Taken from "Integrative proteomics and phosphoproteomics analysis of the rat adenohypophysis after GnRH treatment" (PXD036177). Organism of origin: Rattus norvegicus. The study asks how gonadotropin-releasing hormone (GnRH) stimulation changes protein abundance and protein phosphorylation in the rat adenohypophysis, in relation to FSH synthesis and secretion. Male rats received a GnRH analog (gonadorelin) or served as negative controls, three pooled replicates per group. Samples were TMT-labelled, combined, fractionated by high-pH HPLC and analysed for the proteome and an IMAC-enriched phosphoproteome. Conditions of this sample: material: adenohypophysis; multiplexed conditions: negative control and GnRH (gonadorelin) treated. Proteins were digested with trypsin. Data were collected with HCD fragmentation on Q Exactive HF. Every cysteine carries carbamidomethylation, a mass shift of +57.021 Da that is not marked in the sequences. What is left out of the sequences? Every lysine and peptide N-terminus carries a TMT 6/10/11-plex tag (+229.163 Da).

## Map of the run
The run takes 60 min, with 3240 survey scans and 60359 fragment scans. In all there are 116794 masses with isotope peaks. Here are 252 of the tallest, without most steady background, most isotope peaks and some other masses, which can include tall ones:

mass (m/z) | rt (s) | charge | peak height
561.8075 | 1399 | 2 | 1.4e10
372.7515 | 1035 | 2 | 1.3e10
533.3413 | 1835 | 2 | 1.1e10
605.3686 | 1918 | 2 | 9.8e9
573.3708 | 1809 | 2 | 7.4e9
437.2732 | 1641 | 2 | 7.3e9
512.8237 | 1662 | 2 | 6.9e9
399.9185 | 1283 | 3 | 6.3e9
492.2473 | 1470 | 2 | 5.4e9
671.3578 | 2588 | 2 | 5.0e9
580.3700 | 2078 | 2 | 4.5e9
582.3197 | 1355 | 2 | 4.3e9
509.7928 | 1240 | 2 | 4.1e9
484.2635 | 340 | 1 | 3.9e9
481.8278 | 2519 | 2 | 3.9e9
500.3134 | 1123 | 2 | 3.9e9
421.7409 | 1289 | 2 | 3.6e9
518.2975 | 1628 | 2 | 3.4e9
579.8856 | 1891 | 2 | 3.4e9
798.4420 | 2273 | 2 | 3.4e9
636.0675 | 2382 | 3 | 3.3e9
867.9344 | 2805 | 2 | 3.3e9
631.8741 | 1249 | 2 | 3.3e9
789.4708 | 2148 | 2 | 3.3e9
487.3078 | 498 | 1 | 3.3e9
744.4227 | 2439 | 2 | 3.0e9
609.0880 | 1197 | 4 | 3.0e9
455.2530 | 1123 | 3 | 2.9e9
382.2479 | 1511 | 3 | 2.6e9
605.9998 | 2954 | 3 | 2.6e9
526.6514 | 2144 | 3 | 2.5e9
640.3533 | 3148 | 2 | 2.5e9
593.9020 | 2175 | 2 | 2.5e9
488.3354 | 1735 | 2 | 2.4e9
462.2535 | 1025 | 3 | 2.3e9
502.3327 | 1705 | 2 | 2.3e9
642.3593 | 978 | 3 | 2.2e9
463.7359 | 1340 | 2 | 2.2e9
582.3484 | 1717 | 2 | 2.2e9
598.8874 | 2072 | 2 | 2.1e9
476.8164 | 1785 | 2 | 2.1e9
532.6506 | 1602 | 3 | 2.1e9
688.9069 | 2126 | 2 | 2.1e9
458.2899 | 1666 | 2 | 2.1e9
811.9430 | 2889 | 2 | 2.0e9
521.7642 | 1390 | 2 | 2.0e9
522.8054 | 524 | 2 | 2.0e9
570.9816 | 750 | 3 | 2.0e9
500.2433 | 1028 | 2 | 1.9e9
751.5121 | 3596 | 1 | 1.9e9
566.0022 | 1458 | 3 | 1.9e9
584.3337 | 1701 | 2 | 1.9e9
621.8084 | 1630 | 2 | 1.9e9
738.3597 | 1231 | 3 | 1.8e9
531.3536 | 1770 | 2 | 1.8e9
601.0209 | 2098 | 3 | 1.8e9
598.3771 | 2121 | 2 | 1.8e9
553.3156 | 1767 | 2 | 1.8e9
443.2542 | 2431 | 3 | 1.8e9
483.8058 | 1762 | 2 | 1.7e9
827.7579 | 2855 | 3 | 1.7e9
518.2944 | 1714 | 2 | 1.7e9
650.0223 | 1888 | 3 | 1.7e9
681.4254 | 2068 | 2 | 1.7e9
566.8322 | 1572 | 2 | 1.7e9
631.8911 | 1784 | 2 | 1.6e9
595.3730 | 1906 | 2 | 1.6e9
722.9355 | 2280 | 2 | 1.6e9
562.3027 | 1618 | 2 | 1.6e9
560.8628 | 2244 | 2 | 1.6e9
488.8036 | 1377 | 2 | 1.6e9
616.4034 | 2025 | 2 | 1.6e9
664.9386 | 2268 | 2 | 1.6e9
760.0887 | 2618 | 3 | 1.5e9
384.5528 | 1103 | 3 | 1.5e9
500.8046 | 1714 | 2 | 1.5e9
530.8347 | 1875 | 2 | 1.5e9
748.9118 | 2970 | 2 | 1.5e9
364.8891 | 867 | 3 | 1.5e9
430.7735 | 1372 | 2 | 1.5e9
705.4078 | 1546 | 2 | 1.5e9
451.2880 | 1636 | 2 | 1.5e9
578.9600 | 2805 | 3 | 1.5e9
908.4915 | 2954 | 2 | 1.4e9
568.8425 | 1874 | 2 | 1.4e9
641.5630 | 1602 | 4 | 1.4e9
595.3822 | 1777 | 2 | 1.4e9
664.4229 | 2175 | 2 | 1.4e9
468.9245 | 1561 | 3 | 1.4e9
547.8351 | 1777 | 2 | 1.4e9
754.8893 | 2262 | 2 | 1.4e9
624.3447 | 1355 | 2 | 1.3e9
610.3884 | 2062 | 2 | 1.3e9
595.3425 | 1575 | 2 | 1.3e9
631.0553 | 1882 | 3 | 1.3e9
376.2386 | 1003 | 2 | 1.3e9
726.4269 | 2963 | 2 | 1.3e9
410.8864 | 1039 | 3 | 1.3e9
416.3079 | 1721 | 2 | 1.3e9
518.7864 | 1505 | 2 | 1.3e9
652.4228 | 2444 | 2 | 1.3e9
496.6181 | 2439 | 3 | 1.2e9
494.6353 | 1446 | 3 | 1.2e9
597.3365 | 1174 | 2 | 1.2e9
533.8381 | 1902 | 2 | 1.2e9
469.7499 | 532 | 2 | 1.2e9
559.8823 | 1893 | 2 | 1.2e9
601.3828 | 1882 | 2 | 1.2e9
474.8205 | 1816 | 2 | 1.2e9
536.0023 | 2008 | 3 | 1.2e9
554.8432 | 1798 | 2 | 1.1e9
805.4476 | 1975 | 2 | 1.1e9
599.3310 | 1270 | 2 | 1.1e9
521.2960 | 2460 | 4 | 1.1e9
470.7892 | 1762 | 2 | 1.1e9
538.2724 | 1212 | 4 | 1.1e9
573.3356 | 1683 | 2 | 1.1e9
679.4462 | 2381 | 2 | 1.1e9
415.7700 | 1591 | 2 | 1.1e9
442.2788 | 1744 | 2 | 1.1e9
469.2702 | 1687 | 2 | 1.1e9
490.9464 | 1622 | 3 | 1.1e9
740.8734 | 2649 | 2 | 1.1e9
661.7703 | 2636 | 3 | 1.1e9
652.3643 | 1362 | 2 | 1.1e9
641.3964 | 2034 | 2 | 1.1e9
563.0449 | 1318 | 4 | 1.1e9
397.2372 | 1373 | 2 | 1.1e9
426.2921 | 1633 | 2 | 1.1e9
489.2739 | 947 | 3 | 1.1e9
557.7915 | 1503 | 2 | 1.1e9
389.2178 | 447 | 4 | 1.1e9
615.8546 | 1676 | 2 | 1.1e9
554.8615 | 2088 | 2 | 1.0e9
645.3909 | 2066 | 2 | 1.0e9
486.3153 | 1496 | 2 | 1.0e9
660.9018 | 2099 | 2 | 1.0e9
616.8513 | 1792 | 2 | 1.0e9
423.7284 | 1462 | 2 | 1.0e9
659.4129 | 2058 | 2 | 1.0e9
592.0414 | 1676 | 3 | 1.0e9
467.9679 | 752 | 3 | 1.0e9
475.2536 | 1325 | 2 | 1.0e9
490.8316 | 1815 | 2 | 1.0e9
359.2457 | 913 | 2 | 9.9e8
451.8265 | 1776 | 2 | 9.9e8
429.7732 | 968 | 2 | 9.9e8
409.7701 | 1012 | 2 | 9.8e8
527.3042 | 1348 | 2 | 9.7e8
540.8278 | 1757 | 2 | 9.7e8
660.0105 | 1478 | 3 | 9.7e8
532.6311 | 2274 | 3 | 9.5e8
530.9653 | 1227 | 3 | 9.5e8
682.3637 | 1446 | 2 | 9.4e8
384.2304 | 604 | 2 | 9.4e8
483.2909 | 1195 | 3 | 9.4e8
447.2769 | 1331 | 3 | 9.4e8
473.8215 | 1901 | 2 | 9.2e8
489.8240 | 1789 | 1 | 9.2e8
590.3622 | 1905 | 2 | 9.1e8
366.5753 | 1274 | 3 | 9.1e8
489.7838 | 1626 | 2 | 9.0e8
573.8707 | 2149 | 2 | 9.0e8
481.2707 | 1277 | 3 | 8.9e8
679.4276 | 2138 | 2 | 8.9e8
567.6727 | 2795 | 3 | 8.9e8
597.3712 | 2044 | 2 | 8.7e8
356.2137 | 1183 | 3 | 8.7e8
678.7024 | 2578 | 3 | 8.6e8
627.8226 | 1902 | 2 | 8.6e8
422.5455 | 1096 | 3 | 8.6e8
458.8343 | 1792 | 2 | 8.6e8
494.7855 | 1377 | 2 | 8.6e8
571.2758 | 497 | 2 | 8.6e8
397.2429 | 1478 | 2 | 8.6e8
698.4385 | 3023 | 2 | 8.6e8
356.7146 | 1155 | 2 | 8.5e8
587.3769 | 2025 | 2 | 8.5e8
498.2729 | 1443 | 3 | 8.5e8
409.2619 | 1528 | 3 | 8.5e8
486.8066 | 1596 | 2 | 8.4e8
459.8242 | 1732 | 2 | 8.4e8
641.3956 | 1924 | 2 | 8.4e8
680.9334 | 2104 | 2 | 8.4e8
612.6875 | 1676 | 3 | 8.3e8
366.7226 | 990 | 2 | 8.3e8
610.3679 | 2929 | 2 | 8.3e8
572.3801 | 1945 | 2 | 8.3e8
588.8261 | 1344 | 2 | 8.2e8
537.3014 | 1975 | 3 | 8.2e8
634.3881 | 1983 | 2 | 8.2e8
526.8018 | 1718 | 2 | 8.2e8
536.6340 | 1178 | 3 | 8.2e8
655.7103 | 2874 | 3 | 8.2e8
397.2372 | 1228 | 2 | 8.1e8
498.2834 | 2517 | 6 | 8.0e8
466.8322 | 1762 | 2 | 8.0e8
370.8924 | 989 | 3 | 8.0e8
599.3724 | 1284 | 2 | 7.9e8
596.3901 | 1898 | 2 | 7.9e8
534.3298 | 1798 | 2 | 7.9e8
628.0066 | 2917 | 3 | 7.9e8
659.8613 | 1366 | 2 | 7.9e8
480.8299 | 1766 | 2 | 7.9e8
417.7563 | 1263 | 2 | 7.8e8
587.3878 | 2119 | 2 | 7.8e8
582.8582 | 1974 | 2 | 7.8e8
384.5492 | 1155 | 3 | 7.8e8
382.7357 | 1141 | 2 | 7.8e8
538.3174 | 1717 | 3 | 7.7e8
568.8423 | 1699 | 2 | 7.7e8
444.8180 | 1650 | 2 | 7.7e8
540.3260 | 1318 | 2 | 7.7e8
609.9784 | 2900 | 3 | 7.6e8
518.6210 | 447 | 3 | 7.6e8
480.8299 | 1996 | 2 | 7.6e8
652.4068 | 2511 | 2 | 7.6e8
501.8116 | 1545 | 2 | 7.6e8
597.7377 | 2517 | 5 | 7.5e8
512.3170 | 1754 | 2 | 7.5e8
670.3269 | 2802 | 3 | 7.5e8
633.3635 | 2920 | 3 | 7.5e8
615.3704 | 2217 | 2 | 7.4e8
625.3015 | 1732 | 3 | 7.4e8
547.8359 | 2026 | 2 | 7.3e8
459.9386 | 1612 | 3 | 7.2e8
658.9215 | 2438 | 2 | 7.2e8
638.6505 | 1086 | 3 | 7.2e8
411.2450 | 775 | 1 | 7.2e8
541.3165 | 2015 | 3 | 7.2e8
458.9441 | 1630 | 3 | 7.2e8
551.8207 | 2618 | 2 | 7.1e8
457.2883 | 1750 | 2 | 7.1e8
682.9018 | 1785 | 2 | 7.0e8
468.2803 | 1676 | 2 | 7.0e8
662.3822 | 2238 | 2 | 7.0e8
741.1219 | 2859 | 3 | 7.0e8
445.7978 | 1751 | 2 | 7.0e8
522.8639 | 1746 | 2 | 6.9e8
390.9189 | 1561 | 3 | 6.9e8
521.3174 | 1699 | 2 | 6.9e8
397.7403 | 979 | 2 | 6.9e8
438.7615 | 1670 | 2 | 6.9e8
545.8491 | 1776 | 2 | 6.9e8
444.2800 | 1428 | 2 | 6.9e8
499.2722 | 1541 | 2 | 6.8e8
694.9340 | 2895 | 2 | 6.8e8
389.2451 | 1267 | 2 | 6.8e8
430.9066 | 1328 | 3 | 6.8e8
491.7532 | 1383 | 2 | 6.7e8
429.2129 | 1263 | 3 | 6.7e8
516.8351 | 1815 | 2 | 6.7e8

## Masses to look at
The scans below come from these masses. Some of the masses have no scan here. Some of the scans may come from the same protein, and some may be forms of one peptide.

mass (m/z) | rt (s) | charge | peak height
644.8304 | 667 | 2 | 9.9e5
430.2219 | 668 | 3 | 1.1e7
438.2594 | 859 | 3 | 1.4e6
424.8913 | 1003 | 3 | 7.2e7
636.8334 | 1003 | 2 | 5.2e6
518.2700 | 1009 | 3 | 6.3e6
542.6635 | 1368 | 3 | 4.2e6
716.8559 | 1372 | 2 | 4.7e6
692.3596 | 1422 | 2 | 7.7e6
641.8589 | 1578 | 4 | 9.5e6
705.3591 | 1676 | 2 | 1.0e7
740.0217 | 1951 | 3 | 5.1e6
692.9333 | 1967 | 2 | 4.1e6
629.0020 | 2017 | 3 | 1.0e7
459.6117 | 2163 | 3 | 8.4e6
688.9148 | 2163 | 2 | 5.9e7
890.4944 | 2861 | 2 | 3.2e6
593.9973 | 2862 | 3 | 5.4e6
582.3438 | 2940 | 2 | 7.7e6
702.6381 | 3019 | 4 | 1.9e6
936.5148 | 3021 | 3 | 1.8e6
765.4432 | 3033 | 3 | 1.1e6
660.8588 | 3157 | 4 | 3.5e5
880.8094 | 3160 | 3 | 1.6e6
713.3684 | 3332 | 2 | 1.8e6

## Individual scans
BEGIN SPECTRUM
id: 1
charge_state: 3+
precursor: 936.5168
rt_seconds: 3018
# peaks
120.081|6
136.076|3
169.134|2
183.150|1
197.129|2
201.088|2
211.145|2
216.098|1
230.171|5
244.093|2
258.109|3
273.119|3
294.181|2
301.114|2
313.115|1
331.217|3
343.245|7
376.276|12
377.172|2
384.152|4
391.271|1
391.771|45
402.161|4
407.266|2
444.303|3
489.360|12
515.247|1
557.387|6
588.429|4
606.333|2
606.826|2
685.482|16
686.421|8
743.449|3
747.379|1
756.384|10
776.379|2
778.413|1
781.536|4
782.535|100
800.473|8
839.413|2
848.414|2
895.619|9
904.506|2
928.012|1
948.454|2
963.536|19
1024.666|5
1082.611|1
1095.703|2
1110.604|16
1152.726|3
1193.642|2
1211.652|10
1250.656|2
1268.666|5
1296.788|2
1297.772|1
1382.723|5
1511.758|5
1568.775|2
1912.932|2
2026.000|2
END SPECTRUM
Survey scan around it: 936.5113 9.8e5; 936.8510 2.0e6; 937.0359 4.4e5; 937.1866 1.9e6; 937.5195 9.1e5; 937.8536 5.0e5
Fragment matches:
- 782.535: y5
- 391.771: y5²⁺
- 963.536: b7
- 1110.604: b8
- 685.482: y4
- 376.276: y1
- 489.360: y2
- 1211.652: b9
- 895.619: y6
- 800.473: b6
- 343.245: y4²⁺
- 557.387: b3
- 120.081: F immonium
- 1511.758: b12
- 1024.666: y7
- 230.171: whole tag
- 1382.723: b11
- 1268.666: b10
- 588.429: y3
- 402.161: int. TGNE
- 444.303: b2
- 136.076: Y immonium
- 273.119: int. TGN
- 1152.726: y9
- 331.217: b1
- 743.449: b5
- 258.109: int. GAE
- 294.181: int. PPV
- 407.266: int. LPPV
- 197.129: int. PV
- 301.114: int. GNE
- 1912.932: b17
- 1095.703: y8
- 169.134: int. PV-CO
- 201.088: int. AE
- 2026.000: b18
- 244.093: int. NE
- 1568.775: b13
- 211.145: int. LP
- 1250.656: b10-H2O
- 1193.642: b9-H2O
- 183.150: int. LP-CO
- 216.098: int. SGA
- 1082.611: a8
Peptide: TLLEGGYFTGNEGSGAELPPVLK (99%)
Source protein: DNA mismatch repair protein (Msh6, D4A0U9)

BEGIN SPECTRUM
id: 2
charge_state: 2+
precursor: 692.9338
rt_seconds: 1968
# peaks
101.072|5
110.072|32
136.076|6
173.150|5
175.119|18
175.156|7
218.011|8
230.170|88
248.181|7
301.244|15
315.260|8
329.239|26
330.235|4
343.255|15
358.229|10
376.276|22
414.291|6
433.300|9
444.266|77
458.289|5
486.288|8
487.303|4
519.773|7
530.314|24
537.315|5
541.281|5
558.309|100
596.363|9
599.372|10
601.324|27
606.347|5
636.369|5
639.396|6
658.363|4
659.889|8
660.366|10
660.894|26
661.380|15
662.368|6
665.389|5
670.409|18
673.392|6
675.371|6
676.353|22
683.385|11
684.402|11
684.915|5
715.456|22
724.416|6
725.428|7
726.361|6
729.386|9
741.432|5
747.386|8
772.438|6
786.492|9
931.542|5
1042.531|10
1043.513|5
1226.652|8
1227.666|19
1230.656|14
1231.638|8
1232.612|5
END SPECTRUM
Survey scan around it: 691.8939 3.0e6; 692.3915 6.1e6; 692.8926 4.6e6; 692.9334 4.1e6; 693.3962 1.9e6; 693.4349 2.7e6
Fragment matches:
- 230.170: whole tag
- 715.456: y4
- 376.276: y1
- 670.409: b4
- 358.229: b1
- 599.372: b3
- 786.492: y5
- 486.288: b2
- 101.072: Q immonium
- 458.289: a2
- 330.235: a1
- 487.303: y2-H2O
Peptide: QQLAPLEK (90%)
Source protein: Calcium uniporter protein (Mcu, A6K3V1)

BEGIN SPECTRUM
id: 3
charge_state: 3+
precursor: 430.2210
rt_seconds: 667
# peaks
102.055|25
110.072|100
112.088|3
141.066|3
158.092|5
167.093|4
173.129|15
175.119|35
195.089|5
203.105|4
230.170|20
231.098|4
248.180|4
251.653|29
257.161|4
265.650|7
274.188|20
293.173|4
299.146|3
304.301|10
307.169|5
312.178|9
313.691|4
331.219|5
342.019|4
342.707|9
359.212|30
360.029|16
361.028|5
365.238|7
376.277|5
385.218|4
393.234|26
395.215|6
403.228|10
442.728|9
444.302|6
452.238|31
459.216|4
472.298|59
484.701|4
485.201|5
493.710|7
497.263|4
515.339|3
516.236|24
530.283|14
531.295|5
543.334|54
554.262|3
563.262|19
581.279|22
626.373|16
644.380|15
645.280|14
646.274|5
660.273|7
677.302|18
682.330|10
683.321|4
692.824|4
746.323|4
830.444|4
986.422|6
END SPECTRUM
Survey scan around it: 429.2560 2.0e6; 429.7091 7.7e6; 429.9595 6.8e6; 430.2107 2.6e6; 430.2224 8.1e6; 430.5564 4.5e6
Fragment matches:
- 110.072: H immonium
- 472.298: b2
- 543.334: b3
- 175.119: y1
- 452.238: y4-CH4SO
- 359.212: b1
- 102.055: E immonium
- 516.236: y4
- 581.279: y5-CH4SO
- 230.170: whole tag
- 626.373: b4-H2O
- 644.380: b4
- 645.280: y5
- 682.330: y6-CH4SO
- 312.178: y2
- 444.302: a2
- 395.215: y3-CH4SO
- 331.219: a1
- 158.092: y1-NH3
- 746.323: y6
- 459.216: y3
- 830.444: b6
- 231.098: int. TE
- 112.088: R-NH3 immonium
- 515.339: a3
Peptide: ELATEGM(ox)HR (90%)
Source protein: Leucine--tRNA ligase, cytoplasmic (Lars1, Q5PPJ6)

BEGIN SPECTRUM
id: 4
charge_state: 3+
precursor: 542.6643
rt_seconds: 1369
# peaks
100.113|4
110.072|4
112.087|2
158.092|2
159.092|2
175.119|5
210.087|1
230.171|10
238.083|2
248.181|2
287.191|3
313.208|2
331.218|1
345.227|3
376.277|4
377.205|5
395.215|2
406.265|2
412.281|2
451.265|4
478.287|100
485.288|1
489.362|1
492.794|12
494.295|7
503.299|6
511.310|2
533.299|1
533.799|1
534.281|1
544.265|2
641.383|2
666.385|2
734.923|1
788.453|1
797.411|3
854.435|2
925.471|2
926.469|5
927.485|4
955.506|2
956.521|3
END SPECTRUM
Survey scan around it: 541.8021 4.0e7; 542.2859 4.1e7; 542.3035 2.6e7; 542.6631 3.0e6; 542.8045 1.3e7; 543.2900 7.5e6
Fragment matches:
- 230.171: whole tag
- 175.119: y1
- 110.072: H immonium
- 345.227: y3
- 641.383: b7²⁺
- 158.092: y1-NH3
- 112.087: R-NH3 immonium
- 412.281: b3²⁺
Peptide: KVHLTEN(deam)GLR (25%)
Source protein: Leucine--tRNA ligase, cytoplasmic (Lars1, Q5PPJ6), if the peptide is right

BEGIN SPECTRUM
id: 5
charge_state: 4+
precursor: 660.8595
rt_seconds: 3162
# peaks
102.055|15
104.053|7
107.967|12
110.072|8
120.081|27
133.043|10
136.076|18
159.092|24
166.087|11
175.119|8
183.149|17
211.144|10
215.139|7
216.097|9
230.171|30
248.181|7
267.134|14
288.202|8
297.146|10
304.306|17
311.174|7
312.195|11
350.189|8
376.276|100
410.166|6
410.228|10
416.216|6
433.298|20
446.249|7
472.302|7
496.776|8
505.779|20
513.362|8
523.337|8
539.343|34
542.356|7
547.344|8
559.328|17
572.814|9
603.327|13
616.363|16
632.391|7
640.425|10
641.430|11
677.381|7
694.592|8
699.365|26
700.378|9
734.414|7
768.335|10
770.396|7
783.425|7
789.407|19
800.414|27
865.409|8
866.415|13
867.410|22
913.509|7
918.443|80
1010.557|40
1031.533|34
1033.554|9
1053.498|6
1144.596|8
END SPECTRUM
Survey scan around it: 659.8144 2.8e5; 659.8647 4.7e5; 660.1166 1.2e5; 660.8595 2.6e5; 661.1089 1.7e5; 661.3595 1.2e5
Fragment matches:
- 376.276: y1
- 918.443: b6
- 1010.557: y6
- 1031.533: b7
- 539.343: y2
- 230.171: whole tag
- 800.414: y4
- 699.365: y3
- 505.779: y6²⁺
- 789.407: b5
- 136.076: Y immonium
- 183.149: int. PL-CO
- 102.055: E immonium
- 603.327: b3
- 312.195: int. PLT
- 211.144: int. PL
- 133.043: C(cam) immonium
- 216.097: int. GAS
- 496.776: y6-H2O²⁺
- 350.189: y3²⁺
- 1144.596: b8
- 104.053: M immonium
- 215.139: int. LT
- 913.509: y5
- 472.302: b2
Peptide: ELMGEEILGASLSAPLTCYK (99%)
Source protein: Leucine--tRNA ligase, cytoplasmic (Lars1, Q5PPJ6)

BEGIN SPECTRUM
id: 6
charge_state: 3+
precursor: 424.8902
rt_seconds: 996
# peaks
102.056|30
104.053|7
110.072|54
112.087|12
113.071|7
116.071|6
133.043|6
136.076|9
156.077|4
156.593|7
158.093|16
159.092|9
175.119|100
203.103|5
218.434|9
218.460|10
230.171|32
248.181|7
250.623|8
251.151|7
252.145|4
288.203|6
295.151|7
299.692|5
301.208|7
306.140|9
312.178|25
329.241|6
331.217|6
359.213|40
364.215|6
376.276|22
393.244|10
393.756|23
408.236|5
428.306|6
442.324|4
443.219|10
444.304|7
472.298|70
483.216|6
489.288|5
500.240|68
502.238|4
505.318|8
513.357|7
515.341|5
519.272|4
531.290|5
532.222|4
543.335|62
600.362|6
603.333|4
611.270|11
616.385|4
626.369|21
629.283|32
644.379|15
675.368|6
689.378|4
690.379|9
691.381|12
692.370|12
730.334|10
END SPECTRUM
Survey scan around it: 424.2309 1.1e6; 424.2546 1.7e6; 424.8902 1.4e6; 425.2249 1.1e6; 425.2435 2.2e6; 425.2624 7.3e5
Against scan 3, this peptide measures about 15.99 Da lighter. The peaks in common include that scan's b1, b2, b3, b4, y1 and y2. Shifted by that mass: scan 3's y3 to 443.219, y4 to 500.240, y5 to 629.283, y6 to 730.334.
Fragment matches:
- 175.119: y1
- 472.298: b2
- 500.240: y4
- 543.335: b3
- 110.072: H immonium
- 359.213: b1
- 230.171: whole tag
- 629.283: y5
- 102.056: E immonium
- 312.178: y2
- 626.369: b4-H2O
- 158.093: y1-NH3
- 644.379: b4
- 112.087: R-NH3 immonium
- 611.270: y5-H2O
- 730.334: y6
- 443.219: y3
- 306.140: y5-H2O²⁺
- 250.623: y4²⁺
- 104.053: M immonium
- 295.151: y2-NH3
- 444.304: a2
- 156.593: y2²⁺
- 331.217: a1
- 483.216: y4-NH3
- 515.341: a3
- 616.385: a4
Peptide: ELATEGMHR (99%)
Source protein: Leucine--tRNA ligase, cytoplasmic (Lars1, Q5PPJ6)

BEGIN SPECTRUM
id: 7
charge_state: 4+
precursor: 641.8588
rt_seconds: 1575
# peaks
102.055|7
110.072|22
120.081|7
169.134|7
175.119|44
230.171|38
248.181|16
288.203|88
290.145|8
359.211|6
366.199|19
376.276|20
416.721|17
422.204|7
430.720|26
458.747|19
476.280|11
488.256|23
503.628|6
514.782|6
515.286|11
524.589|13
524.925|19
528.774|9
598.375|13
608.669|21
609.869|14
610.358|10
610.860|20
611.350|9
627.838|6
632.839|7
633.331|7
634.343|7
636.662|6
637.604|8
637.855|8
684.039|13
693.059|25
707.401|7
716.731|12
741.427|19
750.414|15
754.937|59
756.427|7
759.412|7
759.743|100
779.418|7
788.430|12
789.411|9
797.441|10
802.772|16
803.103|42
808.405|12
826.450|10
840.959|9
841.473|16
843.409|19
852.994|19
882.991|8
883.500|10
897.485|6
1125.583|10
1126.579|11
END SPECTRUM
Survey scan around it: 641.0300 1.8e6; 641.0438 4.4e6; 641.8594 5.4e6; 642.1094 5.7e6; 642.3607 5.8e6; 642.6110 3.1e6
Fragment matches:
- 759.743: b17³⁺
- 288.203: y2
- 754.937: y12²⁺
- 175.119: y1
- 230.171: whole tag
- 430.720: b5²⁺
- 693.059: y17³⁺
- 488.256: b2
- 608.669: b12³⁺
- 852.994: y14²⁺
- 843.409: b5-NH3
- 741.427: y7
- 366.199: b4²⁺
- 598.375: y9²⁺
- 716.731: b16³⁺
- 797.441: b18³⁺
- 637.604: prec-NH3⁴⁺
- 637.855: prec-NH3⁴⁺ M+1
- 422.204: b5-NH3²⁺
- 102.055: E immonium
- 503.628: y12³⁺
- 359.211: b1
Peptide: EESREPVPESPKPAGVEIR (99%)
Source protein: Isoform 2 of Dihydropyrimidinase-related protein 3 (Dpysl3, Q62952-2) (or a close relative)

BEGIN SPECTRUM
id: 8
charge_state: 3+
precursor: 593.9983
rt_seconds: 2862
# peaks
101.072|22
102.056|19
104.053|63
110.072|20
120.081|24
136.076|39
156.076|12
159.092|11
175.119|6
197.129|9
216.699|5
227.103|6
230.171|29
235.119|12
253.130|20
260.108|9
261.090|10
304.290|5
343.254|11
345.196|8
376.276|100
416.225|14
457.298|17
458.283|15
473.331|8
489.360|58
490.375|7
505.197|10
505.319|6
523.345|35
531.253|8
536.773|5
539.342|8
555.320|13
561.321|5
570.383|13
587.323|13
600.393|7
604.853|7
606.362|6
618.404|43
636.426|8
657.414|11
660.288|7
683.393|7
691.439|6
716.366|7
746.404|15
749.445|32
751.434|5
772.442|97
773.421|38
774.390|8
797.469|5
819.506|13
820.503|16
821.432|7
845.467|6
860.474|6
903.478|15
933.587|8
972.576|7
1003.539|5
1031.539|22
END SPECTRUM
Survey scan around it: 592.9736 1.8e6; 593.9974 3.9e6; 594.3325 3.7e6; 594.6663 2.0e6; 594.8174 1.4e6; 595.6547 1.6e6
Fragment matches:
- 376.276: y1
- 772.442: b5
- 104.053: M immonium
- 489.360: y2
- 618.404: y3
- 749.445: y4
- 230.171: whole tag
- 1031.539: b7
- 101.072: Q immonium
- 102.056: E immonium
- 457.298: b2
- 903.478: b6
- 570.383: b3
- 657.414: b4
- 343.254: b1
- 261.090: int. ME
- 260.108: int. MQ
- 600.393: y3-H2O
- 860.474: y5-NH3
- 1003.539: a7
Peptide: INLSDMQMEIK (99%)
Source protein: Vesicle-trafficking protein SEC22a (Sec22a, Q642F4)

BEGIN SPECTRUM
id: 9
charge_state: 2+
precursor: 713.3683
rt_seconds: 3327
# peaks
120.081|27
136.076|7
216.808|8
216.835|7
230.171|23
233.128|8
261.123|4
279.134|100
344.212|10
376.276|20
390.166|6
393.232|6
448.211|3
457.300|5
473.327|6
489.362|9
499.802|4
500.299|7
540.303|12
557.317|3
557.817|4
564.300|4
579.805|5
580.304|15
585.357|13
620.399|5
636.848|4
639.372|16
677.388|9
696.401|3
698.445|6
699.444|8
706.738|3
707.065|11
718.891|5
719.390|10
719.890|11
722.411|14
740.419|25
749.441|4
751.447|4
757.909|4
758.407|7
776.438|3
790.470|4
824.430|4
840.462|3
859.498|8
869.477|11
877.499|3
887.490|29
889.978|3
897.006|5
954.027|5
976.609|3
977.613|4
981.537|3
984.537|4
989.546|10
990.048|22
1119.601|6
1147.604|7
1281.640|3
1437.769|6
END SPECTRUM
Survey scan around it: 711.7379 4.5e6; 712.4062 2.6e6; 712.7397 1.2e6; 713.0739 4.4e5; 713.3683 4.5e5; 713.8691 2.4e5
Fragment matches:
- 279.134: y2
- 887.490: b5
- 120.081: F immonium
- 740.419: b4
- 230.171: whole tag
- 639.372: b3
- 722.411: b4-H2O
- 540.303: b2
- 869.477: b5-H2O
- 859.498: a5
- 1147.604: b7
- 136.076: Y immonium
- 393.232: b1
- 261.123: y2-H2O
- 984.537: b6
Peptide: YFVTFPYPY (99%)
Source protein: Leucine--tRNA ligase, cytoplasmic (Lars1, Q5PPJ6)

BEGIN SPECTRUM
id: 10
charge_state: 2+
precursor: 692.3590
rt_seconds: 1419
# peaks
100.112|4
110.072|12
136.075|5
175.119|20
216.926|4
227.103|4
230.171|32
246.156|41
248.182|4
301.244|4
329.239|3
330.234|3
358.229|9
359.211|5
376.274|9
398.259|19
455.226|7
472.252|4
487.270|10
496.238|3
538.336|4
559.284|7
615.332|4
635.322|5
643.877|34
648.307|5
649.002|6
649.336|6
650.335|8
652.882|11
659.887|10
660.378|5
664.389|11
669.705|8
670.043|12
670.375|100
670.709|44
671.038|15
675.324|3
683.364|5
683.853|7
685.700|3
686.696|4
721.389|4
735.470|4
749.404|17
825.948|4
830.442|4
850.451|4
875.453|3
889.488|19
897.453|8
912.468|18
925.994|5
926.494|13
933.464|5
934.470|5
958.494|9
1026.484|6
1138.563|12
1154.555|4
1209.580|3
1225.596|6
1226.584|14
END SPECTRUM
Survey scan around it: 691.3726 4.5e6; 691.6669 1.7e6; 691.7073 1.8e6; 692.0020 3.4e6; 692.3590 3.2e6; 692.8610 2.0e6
Fragment matches:
- 246.156: y2
- 230.171: whole tag
- 175.119: y1
- 912.468: b5
- 749.404: b4
- 1138.563: b7
- 487.270: b2
- 358.229: b1
- 650.335: b3
- 897.453: y7
- 455.226: y4-NH3
- 683.853: prec-NH3²⁺
- 1026.484: y8
- 136.075: Y immonium
- 472.252: y4
- 330.234: a1
Peptide: QEYVYPEAR (99%)
Source protein: Calcium uniporter protein (Mcu, A6K3V1)

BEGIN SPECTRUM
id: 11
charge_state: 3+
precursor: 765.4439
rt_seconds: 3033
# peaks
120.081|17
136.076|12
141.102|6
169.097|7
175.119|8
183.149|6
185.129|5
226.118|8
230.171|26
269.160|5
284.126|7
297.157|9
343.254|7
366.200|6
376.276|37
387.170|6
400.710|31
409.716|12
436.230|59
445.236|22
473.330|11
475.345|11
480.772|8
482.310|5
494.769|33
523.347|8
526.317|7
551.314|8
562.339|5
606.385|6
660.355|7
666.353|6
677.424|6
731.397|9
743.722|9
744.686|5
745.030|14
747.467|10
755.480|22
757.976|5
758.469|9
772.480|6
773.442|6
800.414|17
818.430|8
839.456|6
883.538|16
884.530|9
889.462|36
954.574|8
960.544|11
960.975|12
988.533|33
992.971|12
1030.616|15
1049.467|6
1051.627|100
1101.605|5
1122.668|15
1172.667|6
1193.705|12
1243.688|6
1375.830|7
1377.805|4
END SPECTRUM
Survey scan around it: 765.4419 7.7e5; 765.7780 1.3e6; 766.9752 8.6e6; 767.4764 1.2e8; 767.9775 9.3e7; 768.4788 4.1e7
Fragment matches:
- 1051.627: y11
- 889.462: b7
- 988.533: b8
- 230.171: whole tag
- 755.480: y7
- 120.081: F immonium
- 800.414: b6-H2O
- 883.538: y9
- 1122.668: y12
- 1193.705: y13
- 960.544: a8
- 297.157: int. APAG
- 731.397: b5
- 954.574: y10
- 818.430: b6
- 226.118: int. PAG
- 175.119: y1
- 660.355: b4
- 526.317: y11²⁺
- 1172.667: b10
- 1243.688: b11
- 1101.605: b9
Peptide: DFPAASAVIAAPAGAPLLAVSR (99%)
Source protein: Insulin receptor substrate 4 (AABR07040887.1, A0ABK0LYC9)

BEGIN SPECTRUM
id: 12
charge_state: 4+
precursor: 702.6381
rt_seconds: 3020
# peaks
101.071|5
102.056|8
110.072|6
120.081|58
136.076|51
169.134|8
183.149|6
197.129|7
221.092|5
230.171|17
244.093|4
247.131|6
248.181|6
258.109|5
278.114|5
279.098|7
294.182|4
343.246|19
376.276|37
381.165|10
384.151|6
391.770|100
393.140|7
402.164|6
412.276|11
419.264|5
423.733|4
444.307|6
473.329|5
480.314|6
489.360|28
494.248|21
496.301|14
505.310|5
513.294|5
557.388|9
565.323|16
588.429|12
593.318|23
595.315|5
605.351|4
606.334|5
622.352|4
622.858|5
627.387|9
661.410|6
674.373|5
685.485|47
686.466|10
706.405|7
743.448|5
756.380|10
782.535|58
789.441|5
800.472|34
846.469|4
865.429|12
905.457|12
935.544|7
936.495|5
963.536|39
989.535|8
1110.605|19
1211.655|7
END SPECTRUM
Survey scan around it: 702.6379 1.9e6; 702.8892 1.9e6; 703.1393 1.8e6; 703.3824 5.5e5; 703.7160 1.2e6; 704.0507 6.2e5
Same neutral mass as scan 1, at another charge and at about the same time. The peaks in common include that scan's b9, y1, y2, y3, y4, y4²⁺, y5 and y5²⁺.
Fragment matches:
- 391.770: y5²⁺
- 782.535: y5
- 120.081: F immonium
- 136.076: Y immonium
- 685.485: y4
- 963.536: b7
- 376.276: y1
- 800.472: b6
- 489.360: y2
- 1110.605: b8
- 343.246: y4²⁺
- 230.171: whole tag
- 588.429: y3
- 557.388: b3
- 169.134: int. PV-CO
- 102.056: E immonium
- 197.129: int. PV
- 1211.655: b9
- 935.544: a7
- 444.307: b2
- 402.164: int. TGNE
- 278.114: int. GGY
- 258.109: int. GAE
- 221.092: int. GY
- 743.448: b5
- 294.182: int. PPV
- 244.093: int. NE
Peptide: TLLEGGYFTGNEGSGAELPPVLK (99%)
Source protein: DNA mismatch repair protein (Msh6, D4A0U9)

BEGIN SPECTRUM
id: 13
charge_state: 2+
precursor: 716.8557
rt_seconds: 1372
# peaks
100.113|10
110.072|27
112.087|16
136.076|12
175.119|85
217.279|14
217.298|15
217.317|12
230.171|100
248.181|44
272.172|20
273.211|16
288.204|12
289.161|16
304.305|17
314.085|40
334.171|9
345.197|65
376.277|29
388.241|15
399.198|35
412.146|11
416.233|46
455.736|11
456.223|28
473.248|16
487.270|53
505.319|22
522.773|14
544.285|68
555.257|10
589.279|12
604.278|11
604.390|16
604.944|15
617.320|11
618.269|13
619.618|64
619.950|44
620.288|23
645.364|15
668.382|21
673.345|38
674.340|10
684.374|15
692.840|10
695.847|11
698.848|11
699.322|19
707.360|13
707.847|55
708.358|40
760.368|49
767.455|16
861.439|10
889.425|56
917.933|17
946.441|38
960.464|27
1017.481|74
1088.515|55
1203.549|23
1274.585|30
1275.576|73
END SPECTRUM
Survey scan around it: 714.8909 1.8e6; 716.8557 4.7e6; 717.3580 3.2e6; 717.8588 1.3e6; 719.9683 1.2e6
Fragment matches:
- 230.171: whole tag
- 175.119: y1
- 1017.481: b8
- 544.285: y6
- 345.197: b1
- 889.425: b6
- 707.847: prec-H2O²⁺
- 1088.515: y11
- 487.270: b3
- 760.368: b5
- 416.233: b2
- 673.345: b4
- 946.441: y9
- 399.198: y4-NH3
- 456.223: y5-NH3
- 960.464: b7
- 473.248: y5
- 112.087: R-NH3 immonium
- 388.241: a2
Peptide: DAAWSEAGPGSR (99%)
Source protein: DNA mismatch repair protein (Msh6, D4A0U9)

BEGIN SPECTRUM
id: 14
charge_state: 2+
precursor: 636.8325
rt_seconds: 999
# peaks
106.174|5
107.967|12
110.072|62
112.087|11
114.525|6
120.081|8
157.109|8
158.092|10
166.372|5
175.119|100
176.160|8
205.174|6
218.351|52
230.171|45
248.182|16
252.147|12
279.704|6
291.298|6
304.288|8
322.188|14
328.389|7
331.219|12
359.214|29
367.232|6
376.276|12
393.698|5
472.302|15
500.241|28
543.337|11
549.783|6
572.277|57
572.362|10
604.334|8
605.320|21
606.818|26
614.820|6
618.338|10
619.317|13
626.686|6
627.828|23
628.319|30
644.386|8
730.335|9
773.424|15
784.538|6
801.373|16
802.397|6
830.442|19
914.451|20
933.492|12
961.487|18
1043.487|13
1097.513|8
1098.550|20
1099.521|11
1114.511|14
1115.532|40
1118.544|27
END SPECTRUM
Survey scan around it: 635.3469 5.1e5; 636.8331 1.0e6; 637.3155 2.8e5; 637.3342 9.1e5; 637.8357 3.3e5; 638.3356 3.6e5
Same neutral mass as scan 6, in a different charge state and at about the same time. The peaks in common include scan 6's b1, b2, b3, b4, y1, y4 and y6.
Fragment matches:
- 175.119: y1
- 110.072: H immonium
- 230.171: whole tag
- 628.319: prec-NH3²⁺
- 359.214: b1
- 500.241: y4
- 627.828: prec-H2O²⁺
- 914.451: y8
- 1098.550: b8
- 830.442: b6
- 961.487: b7
- 801.373: y7
- 773.424: b5
- 472.302: b2
- 331.219: a1
- 933.492: a7
- 543.337: b3
- 112.087: R-NH3 immonium
- 158.092: y1-NH3
- 730.335: y6
- 157.109: y1-H2O
- 644.386: b4
- 549.783: b8²⁺
Peptide: ELATEGMHR (99%)
Source protein: Leucine--tRNA ligase, cytoplasmic (Lars1, Q5PPJ6)

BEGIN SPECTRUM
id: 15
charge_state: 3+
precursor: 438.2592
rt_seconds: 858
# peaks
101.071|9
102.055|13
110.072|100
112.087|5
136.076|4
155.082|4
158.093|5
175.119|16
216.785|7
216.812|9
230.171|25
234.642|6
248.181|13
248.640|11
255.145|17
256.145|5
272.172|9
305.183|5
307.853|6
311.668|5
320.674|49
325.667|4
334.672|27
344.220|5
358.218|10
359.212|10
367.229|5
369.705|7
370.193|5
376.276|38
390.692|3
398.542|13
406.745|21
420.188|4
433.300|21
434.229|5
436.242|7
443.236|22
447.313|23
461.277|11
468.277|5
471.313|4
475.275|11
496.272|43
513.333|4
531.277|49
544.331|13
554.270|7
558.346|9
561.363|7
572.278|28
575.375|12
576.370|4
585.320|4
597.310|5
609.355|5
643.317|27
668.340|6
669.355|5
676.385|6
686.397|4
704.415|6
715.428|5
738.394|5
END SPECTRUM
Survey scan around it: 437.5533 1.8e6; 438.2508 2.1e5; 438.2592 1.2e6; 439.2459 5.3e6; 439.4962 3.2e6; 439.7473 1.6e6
Fragment matches:
- 110.072: H immonium
- 496.272: b2
- 376.276: y1
- 230.171: whole tag
- 447.313: y2
- 102.055: E immonium
- 575.375: y3
- 248.640: b2²⁺
- 359.212: b1
- 558.346: y3-NH3
- 101.071: Q immonium
- 369.705: b4²⁺
- 704.415: y4
- 738.394: b4
- 609.355: b3
- 468.277: a2
- 305.183: b3²⁺
Peptide: EHLEQAK (99%)
Source protein: WW and C2 domain containing 1 (Wwc1, A0ABK0L144)
Likely also present: WDHAEGNPR, charge 3, m/z 437.55; its peaks: y1 175.119, y2 272.172, y4 443.236, b2 531.277, y5 572.278, y6 643.317, b3 668.340

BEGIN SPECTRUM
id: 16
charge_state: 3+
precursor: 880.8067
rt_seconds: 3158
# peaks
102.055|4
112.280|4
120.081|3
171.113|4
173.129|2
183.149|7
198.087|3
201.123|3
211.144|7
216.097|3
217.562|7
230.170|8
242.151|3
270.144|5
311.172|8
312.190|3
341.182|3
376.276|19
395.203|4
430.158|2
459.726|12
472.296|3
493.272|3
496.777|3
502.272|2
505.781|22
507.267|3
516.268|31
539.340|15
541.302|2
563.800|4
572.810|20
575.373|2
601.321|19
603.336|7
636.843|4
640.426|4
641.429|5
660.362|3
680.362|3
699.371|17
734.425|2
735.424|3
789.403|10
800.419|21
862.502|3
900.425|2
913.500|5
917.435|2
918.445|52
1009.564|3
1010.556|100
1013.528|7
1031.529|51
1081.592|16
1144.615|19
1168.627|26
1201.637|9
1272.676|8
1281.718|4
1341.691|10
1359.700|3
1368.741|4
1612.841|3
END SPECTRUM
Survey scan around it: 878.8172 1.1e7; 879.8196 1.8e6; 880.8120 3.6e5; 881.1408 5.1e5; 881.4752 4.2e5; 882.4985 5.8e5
The same neutral mass as scan 5, in a different charge state and at about the same time. Shared peaks include scan 5's b8, y1, y2, y3, y4, y5, y6 and y6²⁺.
Fragment matches:
- 1010.556: y6
- 918.445: b6
- 1031.529: b7
- 1168.627: y8
- 505.781: y6²⁺
- 800.419: y4
- 376.276: y1
- 1144.615: b8
- 699.371: y3
- 1081.592: y7
- 539.340: y2
- 789.403: b5
- 1341.691: b11-H2O
- 1201.637: b9
- 1272.676: b10
- 230.170: whole tag
- 1013.528: b7-H2O
- 603.336: b3
- 183.149: int. PL-CO
- 211.144: int. PL
- 913.500: y5
- 1368.741: y10
- 102.055: E immonium
- 1281.718: y9
- 171.113: int. LG
- 201.123: int. SL
- 216.097: int. GAS
- 660.362: b4
- 1359.700: b11
- 312.190: int. PLT
- 198.087: int. GAS-H2O
- 472.296: b2
- 496.777: y6-H2O²⁺
- 1612.841: b14-H2O
- 242.151: int. LGA
- 173.129: int. SL-CO
- 541.302: y7²⁺
Peptide: ELMGEEILGASLSAPLTCYK (99%)
Source protein: Leucine--tRNA ligase, cytoplasmic (Lars1, Q5PPJ6)

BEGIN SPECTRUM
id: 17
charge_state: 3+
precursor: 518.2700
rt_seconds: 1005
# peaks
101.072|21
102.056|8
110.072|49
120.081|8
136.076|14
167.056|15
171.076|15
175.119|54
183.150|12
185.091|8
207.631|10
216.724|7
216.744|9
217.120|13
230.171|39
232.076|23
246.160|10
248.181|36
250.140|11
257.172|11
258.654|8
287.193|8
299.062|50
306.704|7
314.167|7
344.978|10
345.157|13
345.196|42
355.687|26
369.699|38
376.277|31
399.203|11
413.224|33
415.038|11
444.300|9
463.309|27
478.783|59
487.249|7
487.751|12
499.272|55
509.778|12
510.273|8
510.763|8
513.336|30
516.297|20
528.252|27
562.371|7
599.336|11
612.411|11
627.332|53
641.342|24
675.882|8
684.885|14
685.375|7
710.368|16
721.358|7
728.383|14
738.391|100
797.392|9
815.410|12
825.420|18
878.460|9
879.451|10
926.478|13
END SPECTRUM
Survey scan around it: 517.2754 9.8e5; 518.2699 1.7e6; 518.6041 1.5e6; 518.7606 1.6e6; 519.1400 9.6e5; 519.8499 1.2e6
Fragment matches:
- 738.391: y6
- 499.272: b3
- 175.119: y1
- 627.332: b4
- 110.072: H immonium
- 345.196: b1
- 230.171: whole tag
- 369.699: y6²⁺
- 413.224: y3
- 528.252: y4
- 641.342: y5
- 101.072: Q immonium
- 825.420: y7
- 710.368: b5-H2O
- 728.383: b5
- 926.478: y8
- 815.410: b6
- 599.336: a4
- 797.392: b6-H2O
- 185.091: int. SP
- 721.358: y6-NH3
Peptide: DPGQTSPLDTHR (99%)
Source protein: Pleckstrin homology domain containing A6 (Plekha6, A0A8I6AI30)

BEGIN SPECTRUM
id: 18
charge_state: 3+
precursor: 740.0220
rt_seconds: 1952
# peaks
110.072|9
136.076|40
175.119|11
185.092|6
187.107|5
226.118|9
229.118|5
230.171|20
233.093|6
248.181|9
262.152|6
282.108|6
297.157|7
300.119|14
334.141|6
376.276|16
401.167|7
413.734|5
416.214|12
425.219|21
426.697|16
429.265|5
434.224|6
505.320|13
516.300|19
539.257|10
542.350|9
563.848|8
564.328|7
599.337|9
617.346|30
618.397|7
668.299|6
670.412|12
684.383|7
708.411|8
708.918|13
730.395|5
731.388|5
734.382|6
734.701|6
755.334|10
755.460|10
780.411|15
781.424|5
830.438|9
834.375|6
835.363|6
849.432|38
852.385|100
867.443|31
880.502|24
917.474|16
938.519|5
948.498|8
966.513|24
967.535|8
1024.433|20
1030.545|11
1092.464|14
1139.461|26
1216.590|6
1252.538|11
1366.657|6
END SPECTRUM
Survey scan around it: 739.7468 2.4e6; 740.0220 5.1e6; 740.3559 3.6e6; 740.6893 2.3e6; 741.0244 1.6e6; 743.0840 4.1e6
Fragment matches:
- 852.385: y7
- 136.076: Y immonium
- 849.432: b6-H2O
- 867.443: b6
- 617.346: b4
- 1139.461: y10
- 966.513: b7
- 425.219: y3
- 230.171: whole tag
- 1024.433: y9
- 516.300: b3
- 426.697: y7²⁺
- 780.411: b5
- 300.119: int. DPS
- 175.119: y1
- 1252.538: y11
- 755.334: y6
- 539.257: y4
- 599.337: b4-H2O
- 948.498: b7-H2O
- 401.167: int. LDGD
- 835.363: y7-NH3
- 834.375: y7-H2O
- 262.152: y2
- 1366.657: b11
- 282.108: int. DPS-H2O
- 668.299: y5
- 185.092: int. PS
- 187.107: int. SV
- 938.519: a7
- 229.118: int. LD
Peptide: GTQTYSVLDGDPSENYSR (99%)
Source protein: DNA mismatch repair protein (Msh6, D4A0U9)

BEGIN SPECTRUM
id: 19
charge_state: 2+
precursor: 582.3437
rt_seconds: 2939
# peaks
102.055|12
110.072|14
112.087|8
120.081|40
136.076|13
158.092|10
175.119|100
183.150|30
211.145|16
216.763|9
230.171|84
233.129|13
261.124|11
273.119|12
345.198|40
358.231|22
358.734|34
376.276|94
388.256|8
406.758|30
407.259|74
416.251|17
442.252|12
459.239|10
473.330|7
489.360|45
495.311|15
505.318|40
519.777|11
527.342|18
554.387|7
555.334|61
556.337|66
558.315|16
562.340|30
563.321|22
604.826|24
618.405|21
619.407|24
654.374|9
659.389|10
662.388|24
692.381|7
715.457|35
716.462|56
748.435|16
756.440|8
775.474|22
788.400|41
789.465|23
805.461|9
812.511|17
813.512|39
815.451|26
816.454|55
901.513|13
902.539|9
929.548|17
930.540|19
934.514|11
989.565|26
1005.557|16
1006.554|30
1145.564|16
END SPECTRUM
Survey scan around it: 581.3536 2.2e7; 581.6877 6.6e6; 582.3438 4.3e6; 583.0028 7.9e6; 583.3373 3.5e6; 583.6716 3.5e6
Fragment matches:
- 175.119: y1
- 230.171: whole tag
- 120.081: F immonium
- 989.565: b6
- 662.388: b3
- 775.474: b4
- 563.321: b2
- 416.251: b1
- 748.435: y6
- 273.119: y2-NH3
- 158.092: y1-NH3
- 112.087: R-NH3 immonium
- 388.256: a1
Peptide: WFVLVDR (98%)
Source protein: Pleckstrin homology domain containing A6 (Plekha6, A0A8I6AI30)

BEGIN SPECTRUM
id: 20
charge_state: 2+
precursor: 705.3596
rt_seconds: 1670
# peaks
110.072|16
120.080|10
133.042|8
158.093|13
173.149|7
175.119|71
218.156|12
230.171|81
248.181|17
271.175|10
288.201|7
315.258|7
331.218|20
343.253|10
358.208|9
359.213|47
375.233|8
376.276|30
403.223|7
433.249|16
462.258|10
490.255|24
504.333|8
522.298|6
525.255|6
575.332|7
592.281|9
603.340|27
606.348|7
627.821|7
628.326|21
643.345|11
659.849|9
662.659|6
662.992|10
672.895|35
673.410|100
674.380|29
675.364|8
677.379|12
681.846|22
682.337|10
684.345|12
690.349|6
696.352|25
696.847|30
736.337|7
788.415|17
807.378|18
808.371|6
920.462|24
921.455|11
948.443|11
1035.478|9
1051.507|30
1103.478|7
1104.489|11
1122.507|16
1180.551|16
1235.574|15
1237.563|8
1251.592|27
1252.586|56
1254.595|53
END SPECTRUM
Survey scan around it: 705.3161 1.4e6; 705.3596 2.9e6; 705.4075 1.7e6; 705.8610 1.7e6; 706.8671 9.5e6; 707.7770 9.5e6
Fragment matches:
- 230.171: whole tag
- 175.119: y1
- 359.213: b1
- 696.847: prec-NH3²⁺
- 1051.507: y9
- 674.380: b4
- 603.340: b3
- 696.352: prec-H2O²⁺
- 490.255: b2
- 920.462: y8
- 331.218: a1
- 807.378: y7
- 788.415: b5
- 1122.507: b8
- 1235.574: b9
- 158.093: y1-NH3
- 948.443: b6
- 1104.489: b8-H2O
- 271.175: y2-NH3
- 462.258: y4
- 1035.478: b7
- 358.208: y3-NH3
- 133.042: C(cam) immonium
- 375.233: y3
- 736.337: y6
- 288.201: y2
- 575.332: a3
Peptide: EMLANCSSLR (99%)
Source protein: Leucine--tRNA ligase, cytoplasmic (Lars1, Q5PPJ6)

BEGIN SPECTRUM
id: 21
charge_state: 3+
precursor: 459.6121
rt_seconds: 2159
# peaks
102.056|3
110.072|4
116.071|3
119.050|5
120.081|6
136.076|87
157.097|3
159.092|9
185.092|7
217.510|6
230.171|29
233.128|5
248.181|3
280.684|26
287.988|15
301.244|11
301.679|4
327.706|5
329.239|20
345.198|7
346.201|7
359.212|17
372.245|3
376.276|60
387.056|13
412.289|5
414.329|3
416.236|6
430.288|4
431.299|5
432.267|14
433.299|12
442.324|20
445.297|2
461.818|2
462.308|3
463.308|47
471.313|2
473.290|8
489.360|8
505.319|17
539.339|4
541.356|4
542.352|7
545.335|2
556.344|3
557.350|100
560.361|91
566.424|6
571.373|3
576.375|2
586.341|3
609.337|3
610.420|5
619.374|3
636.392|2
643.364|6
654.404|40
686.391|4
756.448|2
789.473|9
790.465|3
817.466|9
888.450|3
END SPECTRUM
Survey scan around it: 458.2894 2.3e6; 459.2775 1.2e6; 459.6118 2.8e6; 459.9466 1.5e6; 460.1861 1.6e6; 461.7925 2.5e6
Fragment matches:
- 557.350: b3
- 560.361: y3
- 136.076: Y immonium
- 376.276: y1
- 463.308: y2
- 654.404: b4
- 230.171: whole tag
- 280.684: y3²⁺
- 329.239: b1
- 442.324: b2
- 301.244: a1
- 789.473: a5
- 817.466: b5
- 185.092: int. PS
- 542.352: y3-H2O
- 539.339: b3-H2O
- 157.097: int. PS-CO
- 414.329: a2
- 445.297: y2-H2O
- 636.392: b4-H2O
Peptide: VLDPYPSK (99%)
Source protein: Leucine--tRNA ligase, cytoplasmic (Lars1, Q5PPJ6)

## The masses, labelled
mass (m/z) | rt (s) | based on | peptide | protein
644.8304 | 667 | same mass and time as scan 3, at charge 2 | ELATEGM(ox)HR | Lars1
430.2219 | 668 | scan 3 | ELATEGM(ox)HR | Lars1
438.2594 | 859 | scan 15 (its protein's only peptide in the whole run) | EHLEQAK | Wwc1 (rests on one peptide)
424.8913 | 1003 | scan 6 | ELATEGMHR | Lars1
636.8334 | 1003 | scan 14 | ELATEGMHR | Lars1
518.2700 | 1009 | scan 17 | DPGQTSPLDTHR | Plekha6
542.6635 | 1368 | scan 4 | KVHLTEN(deam)GLR (only a guess) | Lars1, if the peptide is right
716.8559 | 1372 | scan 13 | DAAWSEAGPGSR | Msh6
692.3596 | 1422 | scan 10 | QEYVYPEAR | Mcu
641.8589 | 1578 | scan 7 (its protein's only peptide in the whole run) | EESREPVPESPKPAGVEIR | Dpysl3 (or a close relative) (rests on one peptide)
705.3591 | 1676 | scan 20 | EMLANCSSLR | Lars1
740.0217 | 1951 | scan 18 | GTQTYSVLDGDPSENYSR | Msh6
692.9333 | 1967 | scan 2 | QQLAPLEK | Mcu
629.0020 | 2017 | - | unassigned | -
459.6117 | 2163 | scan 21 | VLDPYPSK | Lars1
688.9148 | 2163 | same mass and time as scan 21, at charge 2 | VLDPYPSK | Lars1
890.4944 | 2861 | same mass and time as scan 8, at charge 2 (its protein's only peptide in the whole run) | INLSDMQMEIK | Sec22a (rests on one peptide)
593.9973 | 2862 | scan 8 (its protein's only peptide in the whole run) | INLSDMQMEIK | Sec22a (rests on one peptide)
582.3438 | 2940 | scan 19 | WFVLVDR | Plekha6
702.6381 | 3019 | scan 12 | TLLEGGYFTGNEGSGAELPPVLK | Msh6
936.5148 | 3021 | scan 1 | TLLEGGYFTGNEGSGAELPPVLK | Msh6
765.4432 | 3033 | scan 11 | DFPAASAVIAAPAGAPLLAVSR | Insulin receptor substrate 4 (A0ABK0LYC9)
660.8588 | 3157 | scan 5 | ELMGEEILGASLSAPLTCYK | Lars1
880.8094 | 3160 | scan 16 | ELMGEEILGASLSAPLTCYK | Lars1
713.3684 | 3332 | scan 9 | YFVTFPYPY | Lars1

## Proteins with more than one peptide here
- Scans 1, 12, 13 and 18: 3 peptides of DNA mismatch repair protein (Msh6, D4A0U9). These scans cover residues 117-128, 602-619 and 718-740 of its 1441 residues.
- Scans 2 and 10: 2 peptides of Calcium uniporter protein (Mcu, A6K3V1). These scans cover residues 211-218 and 286-294 of its 350 residues.
- Scans 3, 5, 6, 9, 14, 16, 20 and 21: 5 peptides of Leucine--tRNA ligase, cytoplasmic (Lars1, Q5PPJ6). These scans cover residues 48-56, 273-280, 353-372, 778-787 and 839-847 of its 1178 residues. Scan 4 may belong here too.
- Scans 17 and 19: 2 peptides of Pleckstrin homology domain containing A6 (Plekha6, A0A8I6AI30). These scans cover residues 81-87 and 857-868 of its 1171 residues.